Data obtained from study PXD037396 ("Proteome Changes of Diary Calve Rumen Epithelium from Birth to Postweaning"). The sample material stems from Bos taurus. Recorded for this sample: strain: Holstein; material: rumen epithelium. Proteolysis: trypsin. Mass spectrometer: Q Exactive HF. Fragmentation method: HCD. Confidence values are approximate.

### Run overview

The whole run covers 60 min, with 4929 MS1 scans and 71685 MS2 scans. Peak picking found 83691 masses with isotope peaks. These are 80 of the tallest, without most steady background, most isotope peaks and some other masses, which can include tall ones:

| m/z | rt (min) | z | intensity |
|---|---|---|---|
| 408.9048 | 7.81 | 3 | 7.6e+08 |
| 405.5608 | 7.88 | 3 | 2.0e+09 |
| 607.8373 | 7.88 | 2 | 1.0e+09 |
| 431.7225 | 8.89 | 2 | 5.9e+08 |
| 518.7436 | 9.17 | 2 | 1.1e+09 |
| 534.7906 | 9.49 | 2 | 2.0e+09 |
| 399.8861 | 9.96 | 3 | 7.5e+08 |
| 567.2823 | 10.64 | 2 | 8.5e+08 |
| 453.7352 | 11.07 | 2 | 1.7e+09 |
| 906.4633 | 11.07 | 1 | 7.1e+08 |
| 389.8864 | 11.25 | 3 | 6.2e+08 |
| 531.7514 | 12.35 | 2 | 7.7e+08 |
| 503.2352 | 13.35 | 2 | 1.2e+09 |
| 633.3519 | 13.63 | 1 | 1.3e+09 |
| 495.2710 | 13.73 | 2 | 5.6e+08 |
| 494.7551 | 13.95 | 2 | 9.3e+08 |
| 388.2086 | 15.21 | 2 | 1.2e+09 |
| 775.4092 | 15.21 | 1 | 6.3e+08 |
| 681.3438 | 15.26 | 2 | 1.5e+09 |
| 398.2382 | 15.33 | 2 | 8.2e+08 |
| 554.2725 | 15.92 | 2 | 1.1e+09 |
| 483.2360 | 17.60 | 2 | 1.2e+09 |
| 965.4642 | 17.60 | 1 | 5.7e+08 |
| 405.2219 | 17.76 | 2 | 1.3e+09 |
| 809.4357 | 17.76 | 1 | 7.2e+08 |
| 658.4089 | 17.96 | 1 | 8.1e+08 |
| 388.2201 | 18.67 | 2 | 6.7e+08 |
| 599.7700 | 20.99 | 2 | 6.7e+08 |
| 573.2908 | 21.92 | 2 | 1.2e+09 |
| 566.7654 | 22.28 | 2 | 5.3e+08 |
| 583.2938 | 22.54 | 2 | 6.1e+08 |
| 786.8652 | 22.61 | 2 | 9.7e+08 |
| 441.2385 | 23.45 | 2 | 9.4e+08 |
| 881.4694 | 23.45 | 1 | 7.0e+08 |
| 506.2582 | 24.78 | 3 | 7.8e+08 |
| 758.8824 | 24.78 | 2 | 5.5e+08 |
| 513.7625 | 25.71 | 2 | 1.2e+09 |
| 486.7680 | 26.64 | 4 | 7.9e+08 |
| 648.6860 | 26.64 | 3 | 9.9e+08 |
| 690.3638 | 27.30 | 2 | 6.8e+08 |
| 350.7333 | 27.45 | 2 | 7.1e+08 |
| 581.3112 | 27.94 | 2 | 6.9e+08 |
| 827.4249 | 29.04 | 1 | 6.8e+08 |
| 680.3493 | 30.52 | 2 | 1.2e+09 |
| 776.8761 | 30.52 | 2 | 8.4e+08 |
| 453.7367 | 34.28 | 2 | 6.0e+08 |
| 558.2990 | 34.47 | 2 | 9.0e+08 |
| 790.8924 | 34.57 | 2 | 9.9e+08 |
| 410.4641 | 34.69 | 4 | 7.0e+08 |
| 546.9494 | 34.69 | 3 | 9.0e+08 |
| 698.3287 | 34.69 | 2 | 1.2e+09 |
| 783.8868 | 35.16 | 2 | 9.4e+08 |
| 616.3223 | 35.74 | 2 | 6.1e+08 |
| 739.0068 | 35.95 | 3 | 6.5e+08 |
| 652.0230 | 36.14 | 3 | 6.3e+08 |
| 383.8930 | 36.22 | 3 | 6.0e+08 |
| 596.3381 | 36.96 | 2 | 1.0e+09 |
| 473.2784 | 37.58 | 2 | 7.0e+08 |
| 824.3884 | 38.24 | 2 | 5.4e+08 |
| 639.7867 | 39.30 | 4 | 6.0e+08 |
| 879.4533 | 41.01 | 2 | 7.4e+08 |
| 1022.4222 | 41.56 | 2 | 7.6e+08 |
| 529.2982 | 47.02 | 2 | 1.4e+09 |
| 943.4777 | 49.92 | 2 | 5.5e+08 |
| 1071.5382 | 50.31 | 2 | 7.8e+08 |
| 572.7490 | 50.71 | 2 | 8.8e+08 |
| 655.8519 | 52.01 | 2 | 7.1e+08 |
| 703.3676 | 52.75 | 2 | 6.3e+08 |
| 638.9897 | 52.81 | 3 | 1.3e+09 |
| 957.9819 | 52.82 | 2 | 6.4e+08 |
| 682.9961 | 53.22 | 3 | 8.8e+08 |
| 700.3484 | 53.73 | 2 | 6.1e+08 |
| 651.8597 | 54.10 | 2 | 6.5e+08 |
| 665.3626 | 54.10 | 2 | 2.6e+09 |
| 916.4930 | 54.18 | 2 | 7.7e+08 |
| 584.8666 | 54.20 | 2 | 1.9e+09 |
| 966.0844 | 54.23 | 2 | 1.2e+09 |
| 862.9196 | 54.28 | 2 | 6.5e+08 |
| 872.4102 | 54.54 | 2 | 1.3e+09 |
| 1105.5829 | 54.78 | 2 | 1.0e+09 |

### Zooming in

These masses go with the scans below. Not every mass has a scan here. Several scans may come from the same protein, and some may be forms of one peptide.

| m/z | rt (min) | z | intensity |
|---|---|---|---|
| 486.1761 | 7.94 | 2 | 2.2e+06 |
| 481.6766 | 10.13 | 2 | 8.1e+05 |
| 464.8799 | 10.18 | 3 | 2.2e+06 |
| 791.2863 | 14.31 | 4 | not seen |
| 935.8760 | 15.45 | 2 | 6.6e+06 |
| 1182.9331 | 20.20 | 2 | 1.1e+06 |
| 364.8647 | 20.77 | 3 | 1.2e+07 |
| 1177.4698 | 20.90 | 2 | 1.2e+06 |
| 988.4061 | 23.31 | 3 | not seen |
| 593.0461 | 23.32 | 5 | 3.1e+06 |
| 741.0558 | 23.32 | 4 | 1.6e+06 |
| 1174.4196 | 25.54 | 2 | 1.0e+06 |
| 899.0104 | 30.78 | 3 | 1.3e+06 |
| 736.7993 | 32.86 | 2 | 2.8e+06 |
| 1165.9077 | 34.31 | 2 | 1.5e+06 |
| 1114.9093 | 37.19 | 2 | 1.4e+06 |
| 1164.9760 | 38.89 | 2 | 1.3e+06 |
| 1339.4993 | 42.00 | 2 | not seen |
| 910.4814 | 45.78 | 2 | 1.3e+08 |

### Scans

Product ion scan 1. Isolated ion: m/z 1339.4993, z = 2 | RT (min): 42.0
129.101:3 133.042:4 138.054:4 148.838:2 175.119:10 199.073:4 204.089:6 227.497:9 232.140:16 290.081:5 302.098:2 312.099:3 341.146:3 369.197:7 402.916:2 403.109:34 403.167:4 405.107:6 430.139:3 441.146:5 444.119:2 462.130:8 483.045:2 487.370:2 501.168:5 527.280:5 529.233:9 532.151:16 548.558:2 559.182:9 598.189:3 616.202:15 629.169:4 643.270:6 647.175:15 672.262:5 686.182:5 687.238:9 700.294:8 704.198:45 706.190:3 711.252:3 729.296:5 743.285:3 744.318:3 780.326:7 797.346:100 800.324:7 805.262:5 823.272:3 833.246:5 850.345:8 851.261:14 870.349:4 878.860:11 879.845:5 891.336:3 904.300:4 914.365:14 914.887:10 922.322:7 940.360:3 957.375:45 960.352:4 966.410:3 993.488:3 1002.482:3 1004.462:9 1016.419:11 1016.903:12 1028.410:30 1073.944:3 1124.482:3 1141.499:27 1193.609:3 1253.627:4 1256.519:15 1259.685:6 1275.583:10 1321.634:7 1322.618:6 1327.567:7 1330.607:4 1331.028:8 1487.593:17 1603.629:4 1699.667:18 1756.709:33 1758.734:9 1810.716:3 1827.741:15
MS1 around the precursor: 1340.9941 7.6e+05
Fragment annotation: 175.12 (y1); 232.14 (y2); 369.20 (y3); 529.23 (y4); 643.27 (y5); 700.29 (y6); 797.35 (y7); 957.38 (y8); 1028.41 (y9); 1141.50 (y10); 1256.52 (y11); 1327.57 (y12); 1487.59 (y13); 1699.67 (y15); 850.35 (y15++); 1756.71 (y16); 878.86 (y16++); 1827.74 (y17); 914.37 (y17++); 1016.42 (y19++); 1073.94 (y20++); 403.11 (b3); 532.15 (b4); 647.18 (b5); 704.20 (b6); 851.26 (b7); 922.32 (b8); 780.33 (y7-NH3); 940.36 (y8-NH3); 1124.48 (y10-NH3); 870.35 (y16-NH3++); 1810.72 (y17-NH3); 629.17 (b5-H2O); 686.18 (b6-H2O); 833.25 (b7-H2O); 904.30 (b8-H2O); 823.27 (a7); 290.08 (C[+57.0215]E internal); 302.10 (EDG internal); 341.15 (AGPD internal); 405.11 (C[+57.0215]ED internal); 430.14 (GPDC[+57.0215] internal); 462.13 (C[+57.0215]EDG internal); 559.18 (PDC[+57.0215]AD internal); 672.26 (PDC[+57.0215]ADL internal); 133.04 (immonium C(cam))
Suggested sequence: C[+39.9949]VC[+57.0215]EDGFAGPDC[+57.0215]ADLAC[+57.0215]PGNC[+57.0215]HGR 75%
Protein: Tenascin (TNC, A0A3Q1LLF1), if the peptide is right

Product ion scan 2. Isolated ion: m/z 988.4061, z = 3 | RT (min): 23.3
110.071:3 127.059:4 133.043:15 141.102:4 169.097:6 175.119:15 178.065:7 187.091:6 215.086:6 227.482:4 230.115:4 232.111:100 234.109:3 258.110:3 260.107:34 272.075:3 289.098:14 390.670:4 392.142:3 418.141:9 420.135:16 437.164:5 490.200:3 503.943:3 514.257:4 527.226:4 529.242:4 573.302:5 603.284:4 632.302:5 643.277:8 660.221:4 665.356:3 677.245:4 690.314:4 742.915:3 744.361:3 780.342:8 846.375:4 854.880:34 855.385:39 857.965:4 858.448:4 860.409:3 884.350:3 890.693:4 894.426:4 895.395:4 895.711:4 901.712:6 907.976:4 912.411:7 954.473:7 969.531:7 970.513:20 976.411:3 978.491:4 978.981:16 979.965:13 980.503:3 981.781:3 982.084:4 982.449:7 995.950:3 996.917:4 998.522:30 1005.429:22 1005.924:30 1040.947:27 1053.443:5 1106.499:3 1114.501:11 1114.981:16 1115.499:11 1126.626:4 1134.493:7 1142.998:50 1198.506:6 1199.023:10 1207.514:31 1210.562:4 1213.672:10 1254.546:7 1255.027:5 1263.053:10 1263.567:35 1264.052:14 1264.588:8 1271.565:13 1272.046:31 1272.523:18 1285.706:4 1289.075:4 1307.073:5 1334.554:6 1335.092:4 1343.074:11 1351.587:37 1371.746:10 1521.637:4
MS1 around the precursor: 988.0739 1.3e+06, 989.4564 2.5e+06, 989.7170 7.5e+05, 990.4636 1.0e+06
Fragment annotation: 175.12 (y1); 643.28 (y5); 780.34 (y6); 390.67 (y6++); 1053.44 (y8); 527.23 (y8++); 1263.57 (y10); 632.30 (y10++); 854.88 (y13++); 912.41 (y14++); 1005.43 (y16++); 1040.95 (y17++); 1114.50 (y18++); 1143.00 (y19++); 1207.51 (y20++); 1271.57 (y21++); 260.11 (b2); 420.14 (b3); 677.25 (b5); 846.38 (y13-NH3++); 996.92 (y16-NH3++); 1134.49 (y19-NH3++); 1198.51 (y20-H2O++); 1199.02 (y20-NH3++); 1263.05 (y21-NH3++); 660.22 (b5-NH3); 133.04 (a1); 232.11 (a2); 392.14 (a3); 982.08 (parent-NH3+++); 230.12 (QE-CO internal); 258.11 (QE internal); 289.10 (C[+57.0215]Q internal); 418.14 (C[+57.0215]QE internal); 110.07 (immonium H); 855.39 (y13++ isotope); 1005.92 (y16++ isotope)
Suggested sequence: C[+57.0215]VC[+57.0215]QEGFAGEDC[+57.0215]REPLC[+57.0215]LHNC[+57.0215]HGR selected as M+2 95%
Protein: Tenascin (TNC, A0A3Q1LLF1)

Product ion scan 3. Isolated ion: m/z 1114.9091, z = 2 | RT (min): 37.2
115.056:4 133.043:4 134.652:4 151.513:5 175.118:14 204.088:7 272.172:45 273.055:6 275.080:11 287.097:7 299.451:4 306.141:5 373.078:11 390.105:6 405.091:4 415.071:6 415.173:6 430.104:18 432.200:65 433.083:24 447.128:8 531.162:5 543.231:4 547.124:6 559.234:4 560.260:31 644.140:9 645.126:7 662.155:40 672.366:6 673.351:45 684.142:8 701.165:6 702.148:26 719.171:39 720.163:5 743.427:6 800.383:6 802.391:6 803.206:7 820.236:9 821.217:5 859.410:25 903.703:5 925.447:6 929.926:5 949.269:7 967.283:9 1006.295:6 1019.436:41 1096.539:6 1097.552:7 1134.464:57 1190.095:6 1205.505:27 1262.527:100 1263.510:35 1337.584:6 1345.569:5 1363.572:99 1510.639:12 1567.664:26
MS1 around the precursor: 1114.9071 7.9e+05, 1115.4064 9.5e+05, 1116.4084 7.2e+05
Fragment annotation: 175.12 (y1); 272.17 (y2); 432.20 (y3); 560.26 (y4); 673.35 (y5); 802.39 (y6); 859.41 (y7); 1019.44 (y8); 1134.46 (y9); 1205.51 (y10); 1262.53 (y11); 1363.57 (y12); 1510.64 (y13); 1567.66 (y14); 273.06 (b2); 433.08 (b3); 547.12 (b4); 662.16 (b5); 719.17 (b6); 967.28 (b8); 415.17 (y3-NH3); 543.23 (y4-NH3); 1345.57 (y12-H2O); 415.07 (b3-H2O); 644.14 (b5-H2O); 645.13 (b5-NH3); 701.17 (b6-H2O); 702.15 (b6-NH3); 949.27 (b8-H2O); 1006.30 (b9-H2O); 405.09 (a3); 275.08 (C[+57.0215]N internal); 287.10 (NDG internal); 390.11 (C[+57.0215]ND internal); 447.13 (C[+57.0215]NDG internal); 133.04 (immonium C(cam))
Suggested sequence: C[+39.9949]EC[+57.0215]NDGFTGADC[+57.0215]GELQC[+57.0215]PR 75%
Protein: Tenascin (TNC, A0A3Q1LLF1), if the peptide is right

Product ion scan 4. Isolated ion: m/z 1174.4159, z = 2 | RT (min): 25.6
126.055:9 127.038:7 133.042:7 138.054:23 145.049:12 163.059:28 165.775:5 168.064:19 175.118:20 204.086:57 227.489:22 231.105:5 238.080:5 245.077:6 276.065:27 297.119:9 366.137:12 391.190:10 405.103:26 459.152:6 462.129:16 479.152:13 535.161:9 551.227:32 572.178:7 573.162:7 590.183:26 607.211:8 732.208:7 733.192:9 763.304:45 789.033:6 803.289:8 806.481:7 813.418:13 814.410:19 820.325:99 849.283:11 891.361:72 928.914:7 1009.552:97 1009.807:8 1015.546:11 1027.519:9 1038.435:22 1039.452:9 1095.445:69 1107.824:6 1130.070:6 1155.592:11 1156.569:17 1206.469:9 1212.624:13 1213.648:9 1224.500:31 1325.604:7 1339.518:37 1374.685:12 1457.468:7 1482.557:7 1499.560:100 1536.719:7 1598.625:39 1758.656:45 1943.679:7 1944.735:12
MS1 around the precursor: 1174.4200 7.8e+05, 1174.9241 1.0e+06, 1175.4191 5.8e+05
Fragment annotation: 175.12 (y1); 391.19 (y3); 551.23 (y4); 763.30 (y6); 820.33 (y7); 891.36 (y8); 1038.44 (y9); 1095.45 (y10); 1224.50 (y11); 1339.52 (y12); 1499.56 (y13); 1598.63 (y14); 1758.66 (y15); 276.07 (b2); 405.10 (b3); 462.13 (b4); 590.18 (b5); 849.28 (b7); 1457.47 (b12); 803.29 (y7-NH3); 1206.47 (y11-H2O); 572.18 (b5-H2O); 573.16 (b5-NH3); 732.21 (b6-H2O); 733.19 (b6-NH3); 133.04 (a1); 245.08 (DE internal); 535.16 (C[+57.0215]VC[+57.0215]D internal)
Suggested sequence: C[+57.0215]DEGQC[+57.0215]VC[+57.0215]DEGFAGPDC[+57.0215]SER 99%
Protein: Tenascin (TNC, A0A3Q1LLF1)

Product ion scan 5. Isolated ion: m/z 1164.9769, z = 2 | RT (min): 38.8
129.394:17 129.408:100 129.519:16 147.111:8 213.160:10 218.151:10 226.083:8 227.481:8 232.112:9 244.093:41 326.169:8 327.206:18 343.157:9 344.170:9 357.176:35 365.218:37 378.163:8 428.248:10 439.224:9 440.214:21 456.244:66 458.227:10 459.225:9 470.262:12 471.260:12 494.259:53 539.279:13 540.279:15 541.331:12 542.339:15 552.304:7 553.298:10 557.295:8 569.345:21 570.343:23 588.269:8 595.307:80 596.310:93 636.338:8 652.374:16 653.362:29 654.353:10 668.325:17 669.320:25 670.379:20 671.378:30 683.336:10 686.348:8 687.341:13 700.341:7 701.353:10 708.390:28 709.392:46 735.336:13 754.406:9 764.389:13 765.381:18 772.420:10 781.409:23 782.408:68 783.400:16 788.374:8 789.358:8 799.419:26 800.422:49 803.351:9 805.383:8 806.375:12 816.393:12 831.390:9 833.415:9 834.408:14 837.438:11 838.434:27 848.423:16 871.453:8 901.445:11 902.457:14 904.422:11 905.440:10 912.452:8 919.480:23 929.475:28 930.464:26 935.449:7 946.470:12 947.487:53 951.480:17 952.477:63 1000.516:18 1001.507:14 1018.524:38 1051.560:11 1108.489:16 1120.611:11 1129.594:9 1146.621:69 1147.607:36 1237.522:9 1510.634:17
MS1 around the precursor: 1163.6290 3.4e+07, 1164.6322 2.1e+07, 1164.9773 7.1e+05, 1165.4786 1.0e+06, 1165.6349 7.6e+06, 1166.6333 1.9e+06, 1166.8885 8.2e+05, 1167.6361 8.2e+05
Fragment annotation: 803.35 (y7); 1108.49 (y10); 1237.52 (y11); 1510.63 (y13); 232.11 (a2)
Suggested sequence: C[+57.0215]VDGQC[+57.0215]VC[+57.0215]LEGFTGPDC[+57.0215]AQR 60%
Protein: Tenascin (TNC, A0A3Q1LLF1), if the peptide is right

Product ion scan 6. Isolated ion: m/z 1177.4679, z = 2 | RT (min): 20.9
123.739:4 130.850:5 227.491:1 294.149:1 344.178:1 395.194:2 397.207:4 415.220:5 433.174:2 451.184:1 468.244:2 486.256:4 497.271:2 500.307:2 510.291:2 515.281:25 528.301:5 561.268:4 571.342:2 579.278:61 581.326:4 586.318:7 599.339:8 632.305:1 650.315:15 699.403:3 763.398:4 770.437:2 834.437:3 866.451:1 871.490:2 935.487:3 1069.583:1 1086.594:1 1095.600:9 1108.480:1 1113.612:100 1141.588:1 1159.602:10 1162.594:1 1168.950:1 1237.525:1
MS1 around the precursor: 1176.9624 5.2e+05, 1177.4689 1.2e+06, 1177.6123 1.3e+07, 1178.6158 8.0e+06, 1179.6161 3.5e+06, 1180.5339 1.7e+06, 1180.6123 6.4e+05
Fragment annotation: 1108.48 (y10); 1237.53 (y11)
Suggested sequence: C[+57.0215]VDGQC[+57.0215]VC[+57.0215]HEGFTGPDC[+57.0215]AQR selected as M+1 60%
Protein: Tenascin (TNC, A0A3Q1LLF1), if the peptide is right

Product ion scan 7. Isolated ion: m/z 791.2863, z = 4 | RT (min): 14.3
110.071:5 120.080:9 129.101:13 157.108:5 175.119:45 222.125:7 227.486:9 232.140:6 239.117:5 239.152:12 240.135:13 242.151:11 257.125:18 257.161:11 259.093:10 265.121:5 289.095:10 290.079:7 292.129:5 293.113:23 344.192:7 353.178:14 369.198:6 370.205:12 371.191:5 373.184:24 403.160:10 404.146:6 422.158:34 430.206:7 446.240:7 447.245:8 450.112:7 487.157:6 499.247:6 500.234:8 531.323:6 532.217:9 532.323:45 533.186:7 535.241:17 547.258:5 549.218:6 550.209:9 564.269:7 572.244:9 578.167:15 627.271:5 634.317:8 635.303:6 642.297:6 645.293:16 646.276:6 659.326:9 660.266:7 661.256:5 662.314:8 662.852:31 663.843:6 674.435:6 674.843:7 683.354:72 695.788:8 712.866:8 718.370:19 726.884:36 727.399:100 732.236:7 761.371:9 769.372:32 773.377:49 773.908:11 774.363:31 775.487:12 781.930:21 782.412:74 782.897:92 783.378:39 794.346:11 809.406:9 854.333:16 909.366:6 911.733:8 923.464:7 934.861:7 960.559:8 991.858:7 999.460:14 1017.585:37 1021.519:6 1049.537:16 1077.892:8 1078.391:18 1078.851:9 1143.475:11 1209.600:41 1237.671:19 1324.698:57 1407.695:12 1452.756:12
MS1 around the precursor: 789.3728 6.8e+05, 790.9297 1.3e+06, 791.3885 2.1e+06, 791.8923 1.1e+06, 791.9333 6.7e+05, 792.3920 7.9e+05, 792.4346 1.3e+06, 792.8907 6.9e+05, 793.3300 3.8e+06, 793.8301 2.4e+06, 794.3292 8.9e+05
Fragment annotation: 175.12 (y1); 232.14 (y2); 369.20 (y3); 634.32 (y5); 794.35 (y6); 909.37 (y7); 1143.48 (y9); 572.24 (y9++); 695.79 (y11++); 854.33 (y14++); 991.86 (y16++); 1077.89 (y18++); 290.08 (b2); 450.11 (b3); 578.17 (b4); 732.24 (b6); 157.11 (y1-H2O); 110.07 (immonium H); 120.08 (immonium F); 1078.39 (y18++ isotope)
Suggested sequence: C[+57.0215]EC[+57.0215]QPGFQGDDC[+57.0215]GEMSC[+57.0215]PHDC[+57.0215]HQHGR selected as M+1 90%
Protein: Tenascin (TNC, A0A3Q1LLF1)

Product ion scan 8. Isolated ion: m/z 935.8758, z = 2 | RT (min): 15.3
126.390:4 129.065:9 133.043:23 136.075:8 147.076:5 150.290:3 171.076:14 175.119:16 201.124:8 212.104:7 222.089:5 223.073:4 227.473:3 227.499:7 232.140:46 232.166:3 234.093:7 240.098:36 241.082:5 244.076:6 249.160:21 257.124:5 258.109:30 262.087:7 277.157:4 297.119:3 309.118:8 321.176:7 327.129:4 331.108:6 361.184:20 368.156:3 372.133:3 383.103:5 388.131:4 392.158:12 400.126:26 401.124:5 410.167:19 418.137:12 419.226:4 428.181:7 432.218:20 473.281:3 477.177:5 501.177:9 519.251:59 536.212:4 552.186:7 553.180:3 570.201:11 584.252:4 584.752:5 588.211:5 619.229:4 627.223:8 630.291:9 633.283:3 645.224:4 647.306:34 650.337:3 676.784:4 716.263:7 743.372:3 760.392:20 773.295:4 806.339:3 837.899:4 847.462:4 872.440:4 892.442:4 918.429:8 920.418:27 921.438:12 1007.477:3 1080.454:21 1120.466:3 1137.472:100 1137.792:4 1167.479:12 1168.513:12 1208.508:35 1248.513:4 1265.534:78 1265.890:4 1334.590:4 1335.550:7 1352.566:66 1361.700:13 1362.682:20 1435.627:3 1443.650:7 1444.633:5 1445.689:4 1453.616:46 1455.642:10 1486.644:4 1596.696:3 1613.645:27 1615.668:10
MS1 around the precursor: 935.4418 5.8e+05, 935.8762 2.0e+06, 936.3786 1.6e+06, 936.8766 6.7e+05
Fragment annotation: 175.12 (y1); 232.14 (y2); 361.18 (y3); 432.22 (y4); 519.25 (y5); 647.31 (y6); 760.39 (y7); 920.42 (y8); 1080.45 (y9); 1137.47 (y10); 1208.51 (y11); 1265.53 (y12); 1352.57 (y13); 676.78 (y13++); 1453.62 (y14); 1613.65 (y15); 258.11 (b2); 418.14 (b3); 630.29 (y6-NH3); 743.37 (y7-NH3); 1248.51 (y12-NH3); 1335.55 (y13-NH3); 240.10 (b2-H2O); 241.08 (b2-NH3); 400.13 (b3-H2O); 501.18 (b4-H2O); 588.21 (b5-H2O); 645.22 (b6-H2O); 716.26 (b7-H2O); 773.30 (b8-H2O); 129.07 (GA internal); 244.08 (C[+57.0215]T-H2O internal); 262.09 (C[+57.0215]T internal); 477.18 (QC[+57.0215]TS internal); 133.04 (immonium C(cam))
Suggested sequence: EQC[+57.0215]TSGAGC[+57.0215]C[+57.0215]LQSAEGR 99%
Protein: Tenascin (TNC, A0A3Q1LLF1)

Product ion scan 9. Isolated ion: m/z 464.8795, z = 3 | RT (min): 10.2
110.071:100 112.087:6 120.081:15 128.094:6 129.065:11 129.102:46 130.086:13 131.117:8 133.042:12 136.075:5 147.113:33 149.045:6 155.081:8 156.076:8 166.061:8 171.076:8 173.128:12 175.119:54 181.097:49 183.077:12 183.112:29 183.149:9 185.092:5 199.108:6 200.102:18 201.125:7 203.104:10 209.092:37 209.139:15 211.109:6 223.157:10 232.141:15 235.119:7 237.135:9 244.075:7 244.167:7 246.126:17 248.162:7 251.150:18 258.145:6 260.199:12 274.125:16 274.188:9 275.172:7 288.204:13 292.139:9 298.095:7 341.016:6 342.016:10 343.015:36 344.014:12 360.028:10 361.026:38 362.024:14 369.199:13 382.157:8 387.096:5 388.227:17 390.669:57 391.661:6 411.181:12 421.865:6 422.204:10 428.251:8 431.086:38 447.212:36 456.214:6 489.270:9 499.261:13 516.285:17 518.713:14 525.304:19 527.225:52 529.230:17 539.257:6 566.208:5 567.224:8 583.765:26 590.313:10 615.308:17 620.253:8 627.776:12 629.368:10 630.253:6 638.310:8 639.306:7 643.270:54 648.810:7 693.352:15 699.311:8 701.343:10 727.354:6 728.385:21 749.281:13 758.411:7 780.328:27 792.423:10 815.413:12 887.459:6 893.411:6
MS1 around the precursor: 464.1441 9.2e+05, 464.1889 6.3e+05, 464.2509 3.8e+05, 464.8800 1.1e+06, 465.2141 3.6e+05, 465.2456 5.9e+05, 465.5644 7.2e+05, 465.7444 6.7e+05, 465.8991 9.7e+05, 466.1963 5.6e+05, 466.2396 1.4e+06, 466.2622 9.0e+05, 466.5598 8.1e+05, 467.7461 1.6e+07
Fragment annotation: 175.12 (y1); 232.14 (y2); 369.20 (y3); 529.23 (y4); 643.27 (y5); 780.33 (y6); 390.67 (y6++); 893.41 (y7); 447.21 (y7++); 527.23 (y8++); 583.77 (y9++); 421.87 (y10+++); 382.16 (y6-NH3++); 518.71 (y8-NH3++); 209.09 (b2-H2O); 199.11 (a2); 411.18 (C[+57.0215]LH internal); 110.07 (immonium H); 112.09 (immonium R-NH3); 133.04 (immonium C(cam))
Suggested sequence: EPLC[+57.0215]LHNC[+57.0215]HGR 99%
Protein: Tenascin (TNC, A0A3Q1LLF1)

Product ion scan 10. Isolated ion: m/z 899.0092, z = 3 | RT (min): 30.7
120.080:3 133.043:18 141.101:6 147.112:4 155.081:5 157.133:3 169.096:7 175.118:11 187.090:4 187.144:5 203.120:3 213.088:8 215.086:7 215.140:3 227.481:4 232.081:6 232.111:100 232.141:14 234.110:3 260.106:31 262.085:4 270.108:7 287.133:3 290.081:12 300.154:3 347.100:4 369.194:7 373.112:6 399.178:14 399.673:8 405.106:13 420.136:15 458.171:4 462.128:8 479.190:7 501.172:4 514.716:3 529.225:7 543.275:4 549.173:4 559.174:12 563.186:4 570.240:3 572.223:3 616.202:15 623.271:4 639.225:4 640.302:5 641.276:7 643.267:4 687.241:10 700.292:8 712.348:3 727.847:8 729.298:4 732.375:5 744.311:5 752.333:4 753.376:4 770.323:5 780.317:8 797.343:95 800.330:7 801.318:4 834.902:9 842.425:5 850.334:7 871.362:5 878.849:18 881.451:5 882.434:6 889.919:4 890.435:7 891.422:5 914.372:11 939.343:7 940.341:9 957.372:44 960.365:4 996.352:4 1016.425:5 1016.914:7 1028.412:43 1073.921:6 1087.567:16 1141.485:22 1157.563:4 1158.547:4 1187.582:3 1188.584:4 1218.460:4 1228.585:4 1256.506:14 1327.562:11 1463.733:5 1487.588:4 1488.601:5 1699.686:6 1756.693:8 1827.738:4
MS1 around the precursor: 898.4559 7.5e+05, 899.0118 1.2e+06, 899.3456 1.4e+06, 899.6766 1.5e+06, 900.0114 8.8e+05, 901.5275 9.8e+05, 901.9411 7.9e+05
Fragment annotation: 175.12 (y1); 232.14 (y2); 369.19 (y3); 529.23 (y4); 643.27 (y5); 700.29 (y6); 797.34 (y7); 399.18 (y7++); 957.37 (y8); 479.19 (y8++); 1028.41 (y9); 514.72 (y9++); 1141.49 (y10); 1256.51 (y11); 1327.56 (y12); 1487.59 (y13); 744.31 (y13++); 1699.69 (y15); 850.33 (y15++); 1756.69 (y16); 878.85 (y16++); 1827.74 (y17); 914.37 (y17++); 1016.43 (y19++); 1073.92 (y20++); 1218.46 (y22++); 260.11 (b2); 420.14 (b3); 549.17 (b4); 939.34 (b8); 996.35 (b9); 780.32 (y7-NH3); 940.34 (y8-NH3); 133.04 (a1); 232.11 (a2); 155.08 (GP internal); 213.09 (PD internal); 262.09 (C[+57.0215]E-CO internal); 270.11 (GPD internal); 290.08 (C[+57.0215]E internal); 300.15 (ADL internal); 347.10 (DC[+57.0215]A internal); 405.11 (C[+57.0215]ED internal); 462.13 (C[+57.0215]EDG internal); 120.08 (immonium F); 1488.60 (y13 isotope)
Suggested sequence: C[+57.0215]VC[+57.0215]EDGFAGPDC[+57.0215]ADLAC[+57.0215]PGNC[+57.0215]HGR 99%
Protein: Tenascin (TNC, A0A3Q1LLF1)

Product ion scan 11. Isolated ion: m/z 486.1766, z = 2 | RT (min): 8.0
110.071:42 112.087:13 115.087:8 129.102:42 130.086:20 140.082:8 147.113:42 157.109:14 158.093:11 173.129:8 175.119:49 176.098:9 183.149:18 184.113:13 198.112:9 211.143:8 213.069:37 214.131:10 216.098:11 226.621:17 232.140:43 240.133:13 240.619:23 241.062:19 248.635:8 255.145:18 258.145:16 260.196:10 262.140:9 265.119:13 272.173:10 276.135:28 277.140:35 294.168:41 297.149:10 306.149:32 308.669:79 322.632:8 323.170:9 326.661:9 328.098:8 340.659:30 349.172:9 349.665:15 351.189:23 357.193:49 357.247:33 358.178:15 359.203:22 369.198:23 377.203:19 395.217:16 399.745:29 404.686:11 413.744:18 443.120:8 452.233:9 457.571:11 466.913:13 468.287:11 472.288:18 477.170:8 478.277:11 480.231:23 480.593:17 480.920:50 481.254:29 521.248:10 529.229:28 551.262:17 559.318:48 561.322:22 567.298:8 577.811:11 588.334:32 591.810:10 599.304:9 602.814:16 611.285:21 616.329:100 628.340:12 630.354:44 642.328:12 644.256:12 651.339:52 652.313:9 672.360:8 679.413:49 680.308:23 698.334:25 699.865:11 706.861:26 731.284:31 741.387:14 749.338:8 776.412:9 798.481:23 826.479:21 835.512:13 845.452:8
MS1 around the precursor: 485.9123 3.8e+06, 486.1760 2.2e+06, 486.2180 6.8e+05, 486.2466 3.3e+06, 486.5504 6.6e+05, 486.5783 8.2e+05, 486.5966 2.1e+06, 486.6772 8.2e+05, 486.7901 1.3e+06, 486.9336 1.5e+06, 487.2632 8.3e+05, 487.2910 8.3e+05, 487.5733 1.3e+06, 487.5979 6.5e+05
Fragment annotation: 175.12 (y1); 232.14 (y2); 369.20 (y3); 529.23 (y4); 265.12 (y4++); 644.26 (y5); 322.63 (y5++); 731.28 (y6); 241.06 (b2); 328.10 (b3); 443.12 (b4); 157.11 (y1-H2O); 158.09 (y1-NH3); 214.13 (y2-H2O); 351.19 (y3-H2O); 213.07 (a2); 477.17 (parent-H2O++); 110.07 (immonium H); 112.09 (immonium R-NH3)
Suggested sequence: C[+39.9949]PSDC[+57.0215]HGR 75%
Protein: Tenascin (TNC, A0A3Q1LLF1), if the peptide is right

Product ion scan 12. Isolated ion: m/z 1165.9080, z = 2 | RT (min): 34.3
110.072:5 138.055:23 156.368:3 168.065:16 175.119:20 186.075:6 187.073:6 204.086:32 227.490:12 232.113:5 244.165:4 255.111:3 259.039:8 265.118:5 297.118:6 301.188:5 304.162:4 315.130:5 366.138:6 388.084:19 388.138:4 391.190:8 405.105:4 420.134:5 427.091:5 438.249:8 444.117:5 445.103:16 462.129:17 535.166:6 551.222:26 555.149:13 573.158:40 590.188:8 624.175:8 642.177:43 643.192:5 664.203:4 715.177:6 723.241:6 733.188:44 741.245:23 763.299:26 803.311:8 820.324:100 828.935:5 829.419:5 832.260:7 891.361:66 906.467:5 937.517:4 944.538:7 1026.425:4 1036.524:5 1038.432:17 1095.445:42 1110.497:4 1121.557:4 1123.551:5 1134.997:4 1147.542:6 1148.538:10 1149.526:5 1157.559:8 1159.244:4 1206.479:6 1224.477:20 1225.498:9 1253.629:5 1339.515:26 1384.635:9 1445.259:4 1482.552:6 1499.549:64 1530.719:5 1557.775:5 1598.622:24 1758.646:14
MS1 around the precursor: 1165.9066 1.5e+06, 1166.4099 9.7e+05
Against scan 4, this peptide measures about 17.02 Da lighter. Recurring here: that scan's y8, y9, y10, y11, y12, y13, y14 and y15. Shifted by that mass: scan 4's b3 to 388.08, b4 to 445.10, b5 to 573.16, b7 to 832.26.
Fragment annotation: 175.12 (y1); 304.16 (y2); 391.19 (y3); 551.22 (y4); 763.30 (y6); 820.32 (y7); 891.36 (y8); 1038.43 (y9); 1095.45 (y10); 1224.48 (y11); 1339.52 (y12); 1499.55 (y13); 1598.62 (y14); 1758.65 (y15); 259.04 (b2); 388.08 (b3); 445.10 (b4); 573.16 (b5); 733.19 (b6); 832.26 (b7); 803.31 (y7-NH3); 1206.48 (y11-H2O); 427.09 (b4-H2O); 555.15 (b5-H2O); 715.18 (b6-H2O); 187.07 (EG internal); 297.12 (EGQ-H2O internal); 315.13 (EGQ internal); 405.11 (C[+57.0215]DE internal); 420.13 (C[+57.0215]VC[+57.0215] internal); 462.13 (C[+57.0215]DEG internal); 535.17 (C[+57.0215]VC[+57.0215]D internal)
Suggested sequence: C[+39.9949]DEGQC[+57.0215]VC[+57.0215]DEGFAGPDC[+57.0215]SER 75%
Protein: Tenascin (TNC, A0A3Q1LLF1), if the peptide is right

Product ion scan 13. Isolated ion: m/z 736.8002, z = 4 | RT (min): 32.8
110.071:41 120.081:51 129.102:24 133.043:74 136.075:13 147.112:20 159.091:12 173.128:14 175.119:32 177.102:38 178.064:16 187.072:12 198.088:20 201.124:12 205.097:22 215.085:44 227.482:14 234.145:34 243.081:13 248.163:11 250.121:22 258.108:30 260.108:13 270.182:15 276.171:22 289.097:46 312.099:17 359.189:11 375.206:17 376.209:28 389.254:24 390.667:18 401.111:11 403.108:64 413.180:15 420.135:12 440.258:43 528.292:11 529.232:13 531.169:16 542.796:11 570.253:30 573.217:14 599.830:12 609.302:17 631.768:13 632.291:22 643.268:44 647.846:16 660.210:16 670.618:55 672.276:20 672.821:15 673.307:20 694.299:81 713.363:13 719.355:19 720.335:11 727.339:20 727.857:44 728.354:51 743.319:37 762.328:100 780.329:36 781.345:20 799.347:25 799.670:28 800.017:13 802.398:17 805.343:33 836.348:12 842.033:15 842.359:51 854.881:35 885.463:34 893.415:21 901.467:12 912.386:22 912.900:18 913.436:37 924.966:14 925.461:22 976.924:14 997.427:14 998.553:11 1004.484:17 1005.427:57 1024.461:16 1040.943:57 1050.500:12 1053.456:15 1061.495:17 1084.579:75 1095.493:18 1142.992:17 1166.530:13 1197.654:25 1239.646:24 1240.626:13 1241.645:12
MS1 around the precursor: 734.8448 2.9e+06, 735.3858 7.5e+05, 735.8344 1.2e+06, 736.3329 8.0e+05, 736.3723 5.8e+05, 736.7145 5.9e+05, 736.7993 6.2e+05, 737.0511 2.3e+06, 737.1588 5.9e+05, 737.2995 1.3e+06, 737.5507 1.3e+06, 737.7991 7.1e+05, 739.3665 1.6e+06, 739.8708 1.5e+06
Relative to scan 9, the neutral mass is about 1551.56 Da heavier. Shared peaks include that scan's y1, y4, y5, y6, y6++ and y7.
Fragment annotation: 175.12 (y1); 529.23 (y4); 643.27 (y5); 780.33 (y6); 390.67 (y6++); 893.42 (y7); 1053.46 (y8); 1166.53 (y9); 632.29 (y10++); 854.88 (y13++); 570.25 (y13+++); 912.39 (y14++); 976.92 (y15++); 1005.43 (y16++); 670.62 (y16+++); 1040.94 (y17++); 694.30 (y17+++); 743.32 (y18+++); 1142.99 (y19++); 762.33 (y19+++); 805.34 (y20+++); 243.08 (b2); 403.11 (b3); 531.17 (b4); 660.21 (b5); 215.09 (a2); 258.11 (AGE internal); 110.07 (immonium H); 120.08 (immonium F); 133.04 (immonium C(cam))
Suggested sequence: C[+39.9949]VC[+57.0215]QEGFAGEDC[+57.0215]REPLC[+57.0215]LHNC[+57.0215]HGR 75%
Protein: Tenascin (TNC, A0A3Q1LLF1), if the peptide is right

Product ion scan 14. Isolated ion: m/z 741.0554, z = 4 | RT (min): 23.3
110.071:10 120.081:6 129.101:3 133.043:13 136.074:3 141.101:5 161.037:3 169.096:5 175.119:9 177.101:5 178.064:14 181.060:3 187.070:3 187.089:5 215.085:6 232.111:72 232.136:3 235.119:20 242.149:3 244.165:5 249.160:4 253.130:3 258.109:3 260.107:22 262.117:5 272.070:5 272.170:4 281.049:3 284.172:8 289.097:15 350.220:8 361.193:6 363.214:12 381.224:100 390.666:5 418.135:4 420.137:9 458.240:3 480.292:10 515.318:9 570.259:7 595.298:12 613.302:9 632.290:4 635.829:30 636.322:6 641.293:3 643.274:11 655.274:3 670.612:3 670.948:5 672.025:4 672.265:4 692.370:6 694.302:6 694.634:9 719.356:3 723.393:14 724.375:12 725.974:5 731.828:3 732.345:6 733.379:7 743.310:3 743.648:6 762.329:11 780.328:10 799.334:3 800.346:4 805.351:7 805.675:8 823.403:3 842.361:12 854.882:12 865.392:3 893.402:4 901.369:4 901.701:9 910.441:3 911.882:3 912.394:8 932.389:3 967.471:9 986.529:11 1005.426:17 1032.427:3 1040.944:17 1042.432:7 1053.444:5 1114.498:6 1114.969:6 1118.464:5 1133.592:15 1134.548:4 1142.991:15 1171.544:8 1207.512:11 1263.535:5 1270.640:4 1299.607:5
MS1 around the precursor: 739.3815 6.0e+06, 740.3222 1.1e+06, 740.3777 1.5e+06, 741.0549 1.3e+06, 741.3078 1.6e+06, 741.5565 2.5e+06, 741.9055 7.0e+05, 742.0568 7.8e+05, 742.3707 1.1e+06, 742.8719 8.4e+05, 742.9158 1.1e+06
Against scan 9, the neutral mass is about 1568.58 Da heavier. Recurring here: scan 9's y1, y2, y5, y6, y6++ and y7.
Fragment annotation: 175.12 (y1); 232.14 (y2); 643.27 (y5); 780.33 (y6); 390.67 (y6++); 893.40 (y7); 1053.44 (y8); 632.29 (y10++); 854.88 (y13++); 570.26 (y13+++); 912.39 (y14++); 1005.43 (y16++); 670.61 (y16+++); 1040.94 (y17++); 694.30 (y17+++); 1114.50 (y18++); 743.31 (y18+++); 1142.99 (y19++); 762.33 (y19+++); 1207.51 (y20++); 805.35 (y20+++); 901.37 (y22+++); 260.11 (b2); 420.14 (b3); 1032.43 (y17-NH3++); 133.04 (a1); 232.11 (a2); 258.11 (AGE internal); 418.14 (C[+57.0215]QE internal); 110.07 (immonium H); 120.08 (immonium F); 670.95 (y16+++ isotope); 694.63 (y17+++ isotope); 743.65 (y18+++ isotope); 901.70 (y22+++ isotope)
Suggested sequence: C[+57.0215]VC[+57.0215]QEGFAGEDC[+57.0215]REPLC[+57.0215]LHNC[+57.0215]HGR 99%
Protein: Tenascin (TNC, A0A3Q1LLF1)

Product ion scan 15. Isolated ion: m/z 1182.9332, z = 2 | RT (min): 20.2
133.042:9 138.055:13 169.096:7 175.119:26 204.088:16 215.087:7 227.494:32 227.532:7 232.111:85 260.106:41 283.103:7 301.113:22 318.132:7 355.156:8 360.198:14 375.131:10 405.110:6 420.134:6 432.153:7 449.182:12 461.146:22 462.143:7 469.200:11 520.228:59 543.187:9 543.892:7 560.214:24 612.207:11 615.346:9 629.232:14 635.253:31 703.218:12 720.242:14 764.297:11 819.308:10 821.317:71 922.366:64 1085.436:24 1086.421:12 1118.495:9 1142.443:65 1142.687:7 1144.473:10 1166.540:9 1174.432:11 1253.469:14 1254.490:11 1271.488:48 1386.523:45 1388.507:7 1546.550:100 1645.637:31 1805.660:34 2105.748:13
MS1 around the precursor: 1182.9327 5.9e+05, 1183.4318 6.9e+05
Fragment annotation: 175.12 (y1); 360.20 (y3); 520.23 (y4); 635.25 (y5); 764.30 (y6); 821.32 (y7); 922.37 (y8); 1085.44 (y9); 1142.44 (y10); 1271.49 (y11); 1386.52 (y12); 1546.55 (y13); 1645.64 (y14); 1805.66 (y15); 2105.75 (y18); 260.11 (b2); 375.13 (b3); 432.15 (b4); 560.21 (b5); 720.24 (b6); 819.31 (b7); 1253.47 (y11-H2O); 543.19 (b5-NH3); 703.22 (b6-NH3); 133.04 (a1); 232.11 (a2); 1174.43 (parent-NH3++); 301.11 (N[+0.9840]GQ internal); 405.11 (C[+57.0215]DE internal); 420.13 (C[+57.0215]VC[+57.0215] internal); 461.15 (N[+0.9840]GQC[+57.0215] internal)
Suggested sequence: C[+57.0215]VN[+0.9840]GQC[+57.0215]VC[+57.0215]DEGYTGEDC[+57.0215]GQR 99%
Protein: Tenascin (TNC, A0A3Q1LLF1)

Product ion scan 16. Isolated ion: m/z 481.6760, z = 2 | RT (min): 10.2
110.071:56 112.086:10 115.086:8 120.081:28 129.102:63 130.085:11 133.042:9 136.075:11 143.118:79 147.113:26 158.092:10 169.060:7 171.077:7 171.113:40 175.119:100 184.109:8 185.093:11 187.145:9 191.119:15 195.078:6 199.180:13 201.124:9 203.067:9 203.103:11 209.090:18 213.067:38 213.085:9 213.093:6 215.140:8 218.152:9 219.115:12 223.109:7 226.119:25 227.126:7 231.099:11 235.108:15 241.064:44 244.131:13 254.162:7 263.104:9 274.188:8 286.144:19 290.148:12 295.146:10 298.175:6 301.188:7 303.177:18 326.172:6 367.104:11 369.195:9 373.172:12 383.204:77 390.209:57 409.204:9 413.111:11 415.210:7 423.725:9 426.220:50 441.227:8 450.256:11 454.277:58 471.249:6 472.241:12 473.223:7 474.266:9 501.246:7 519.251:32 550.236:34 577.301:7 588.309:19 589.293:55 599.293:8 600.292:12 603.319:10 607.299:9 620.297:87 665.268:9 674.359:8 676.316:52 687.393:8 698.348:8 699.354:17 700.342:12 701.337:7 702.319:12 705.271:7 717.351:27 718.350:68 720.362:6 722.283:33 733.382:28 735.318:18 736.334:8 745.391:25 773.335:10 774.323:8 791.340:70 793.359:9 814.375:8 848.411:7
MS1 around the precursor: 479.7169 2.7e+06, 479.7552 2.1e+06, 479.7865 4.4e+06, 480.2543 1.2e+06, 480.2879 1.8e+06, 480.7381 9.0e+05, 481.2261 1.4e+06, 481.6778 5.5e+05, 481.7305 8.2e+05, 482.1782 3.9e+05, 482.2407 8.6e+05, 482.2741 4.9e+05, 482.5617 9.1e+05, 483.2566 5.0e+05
Fragment annotation: 175.12 (y1); 303.18 (y2); 390.21 (y3); 550.24 (y4); 665.27 (y5); 722.28 (y6); 241.06 (b2); 413.11 (b4); 158.09 (y1-NH3); 213.07 (a2); 112.09 (immonium R-NH3); 133.04 (immonium C(cam))
Suggested sequence: C[+39.9949]PGDC[+57.0215]SQR 75%
Protein: Tenascin (TNC, A0A3Q1LLF1), if the peptide is right

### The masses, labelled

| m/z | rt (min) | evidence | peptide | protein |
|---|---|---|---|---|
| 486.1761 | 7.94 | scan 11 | C[+39.9949]PSDC[+57.0215]HGR (uncertain) | TNC, if the peptide is right |
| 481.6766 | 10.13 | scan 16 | C[+39.9949]PGDC[+57.0215]SQR (uncertain) | TNC, if the peptide is right |
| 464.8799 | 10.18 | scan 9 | EPLC[+57.0215]LHNC[+57.0215]HGR | TNC |
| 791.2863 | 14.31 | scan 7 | C[+57.0215]EC[+57.0215]QPGFQGDDC[+57.0215]GEMSC[+57.0215]PHDC[+57.0215]HQHGR selected as M+1 | TNC |
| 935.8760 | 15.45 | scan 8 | EQC[+57.0215]TSGAGC[+57.0215]C[+57.0215]LQSAEGR | TNC |
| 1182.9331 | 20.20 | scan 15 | C[+57.0215]VN[+0.9840]GQC[+57.0215]VC[+57.0215]DEGYTGEDC[+57.0215]GQR | TNC |
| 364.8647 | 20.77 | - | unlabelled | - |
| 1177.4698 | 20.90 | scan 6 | C[+57.0215]VDGQC[+57.0215]VC[+57.0215]HEGFTGPDC[+57.0215]AQR selected as M+1 (uncertain) | TNC, if the peptide is right |
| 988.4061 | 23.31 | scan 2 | C[+57.0215]VC[+57.0215]QEGFAGEDC[+57.0215]REPLC[+57.0215]LHNC[+57.0215]HGR selected as M+2 | TNC |
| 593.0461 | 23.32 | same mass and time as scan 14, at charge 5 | C[+57.0215]VC[+57.0215]QEGFAGEDC[+57.0215]REPLC[+57.0215]LHNC[+57.0215]HGR | TNC |
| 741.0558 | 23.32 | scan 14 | C[+57.0215]VC[+57.0215]QEGFAGEDC[+57.0215]REPLC[+57.0215]LHNC[+57.0215]HGR | TNC |
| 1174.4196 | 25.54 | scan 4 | C[+57.0215]DEGQC[+57.0215]VC[+57.0215]DEGFAGPDC[+57.0215]SER | TNC |
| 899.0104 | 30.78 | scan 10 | C[+57.0215]VC[+57.0215]EDGFAGPDC[+57.0215]ADLAC[+57.0215]PGNC[+57.0215]HGR | TNC |
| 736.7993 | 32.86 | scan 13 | C[+39.9949]VC[+57.0215]QEGFAGEDC[+57.0215]REPLC[+57.0215]LHNC[+57.0215]HGR (uncertain) | TNC, if the peptide is right |
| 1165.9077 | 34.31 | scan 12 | C[+39.9949]DEGQC[+57.0215]VC[+57.0215]DEGFAGPDC[+57.0215]SER (uncertain) | TNC, if the peptide is right |
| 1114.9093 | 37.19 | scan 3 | C[+39.9949]EC[+57.0215]NDGFTGADC[+57.0215]GELQC[+57.0215]PR (uncertain) | TNC, if the peptide is right |
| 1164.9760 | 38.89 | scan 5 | C[+57.0215]VDGQC[+57.0215]VC[+57.0215]LEGFTGPDC[+57.0215]AQR (uncertain) | TNC, if the peptide is right |
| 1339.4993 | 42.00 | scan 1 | C[+39.9949]VC[+57.0215]EDGFAGPDC[+57.0215]ADLAC[+57.0215]PGNC[+57.0215]HGR (uncertain) | TNC, if the peptide is right |
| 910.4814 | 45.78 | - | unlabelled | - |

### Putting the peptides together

- Scans 2, 4, 7, 8, 9, 10, 14 and 15: 7 peptides of Tenascin (TNC, A0A3Q1LLF1). These scans cover residues 138-154, 268-291, 356-375, 418-437, 454-479 and 516-539 of its 2110 residues. Scans 1, 3, 5, 6, 11, 12, 13 and 16 may belong here too.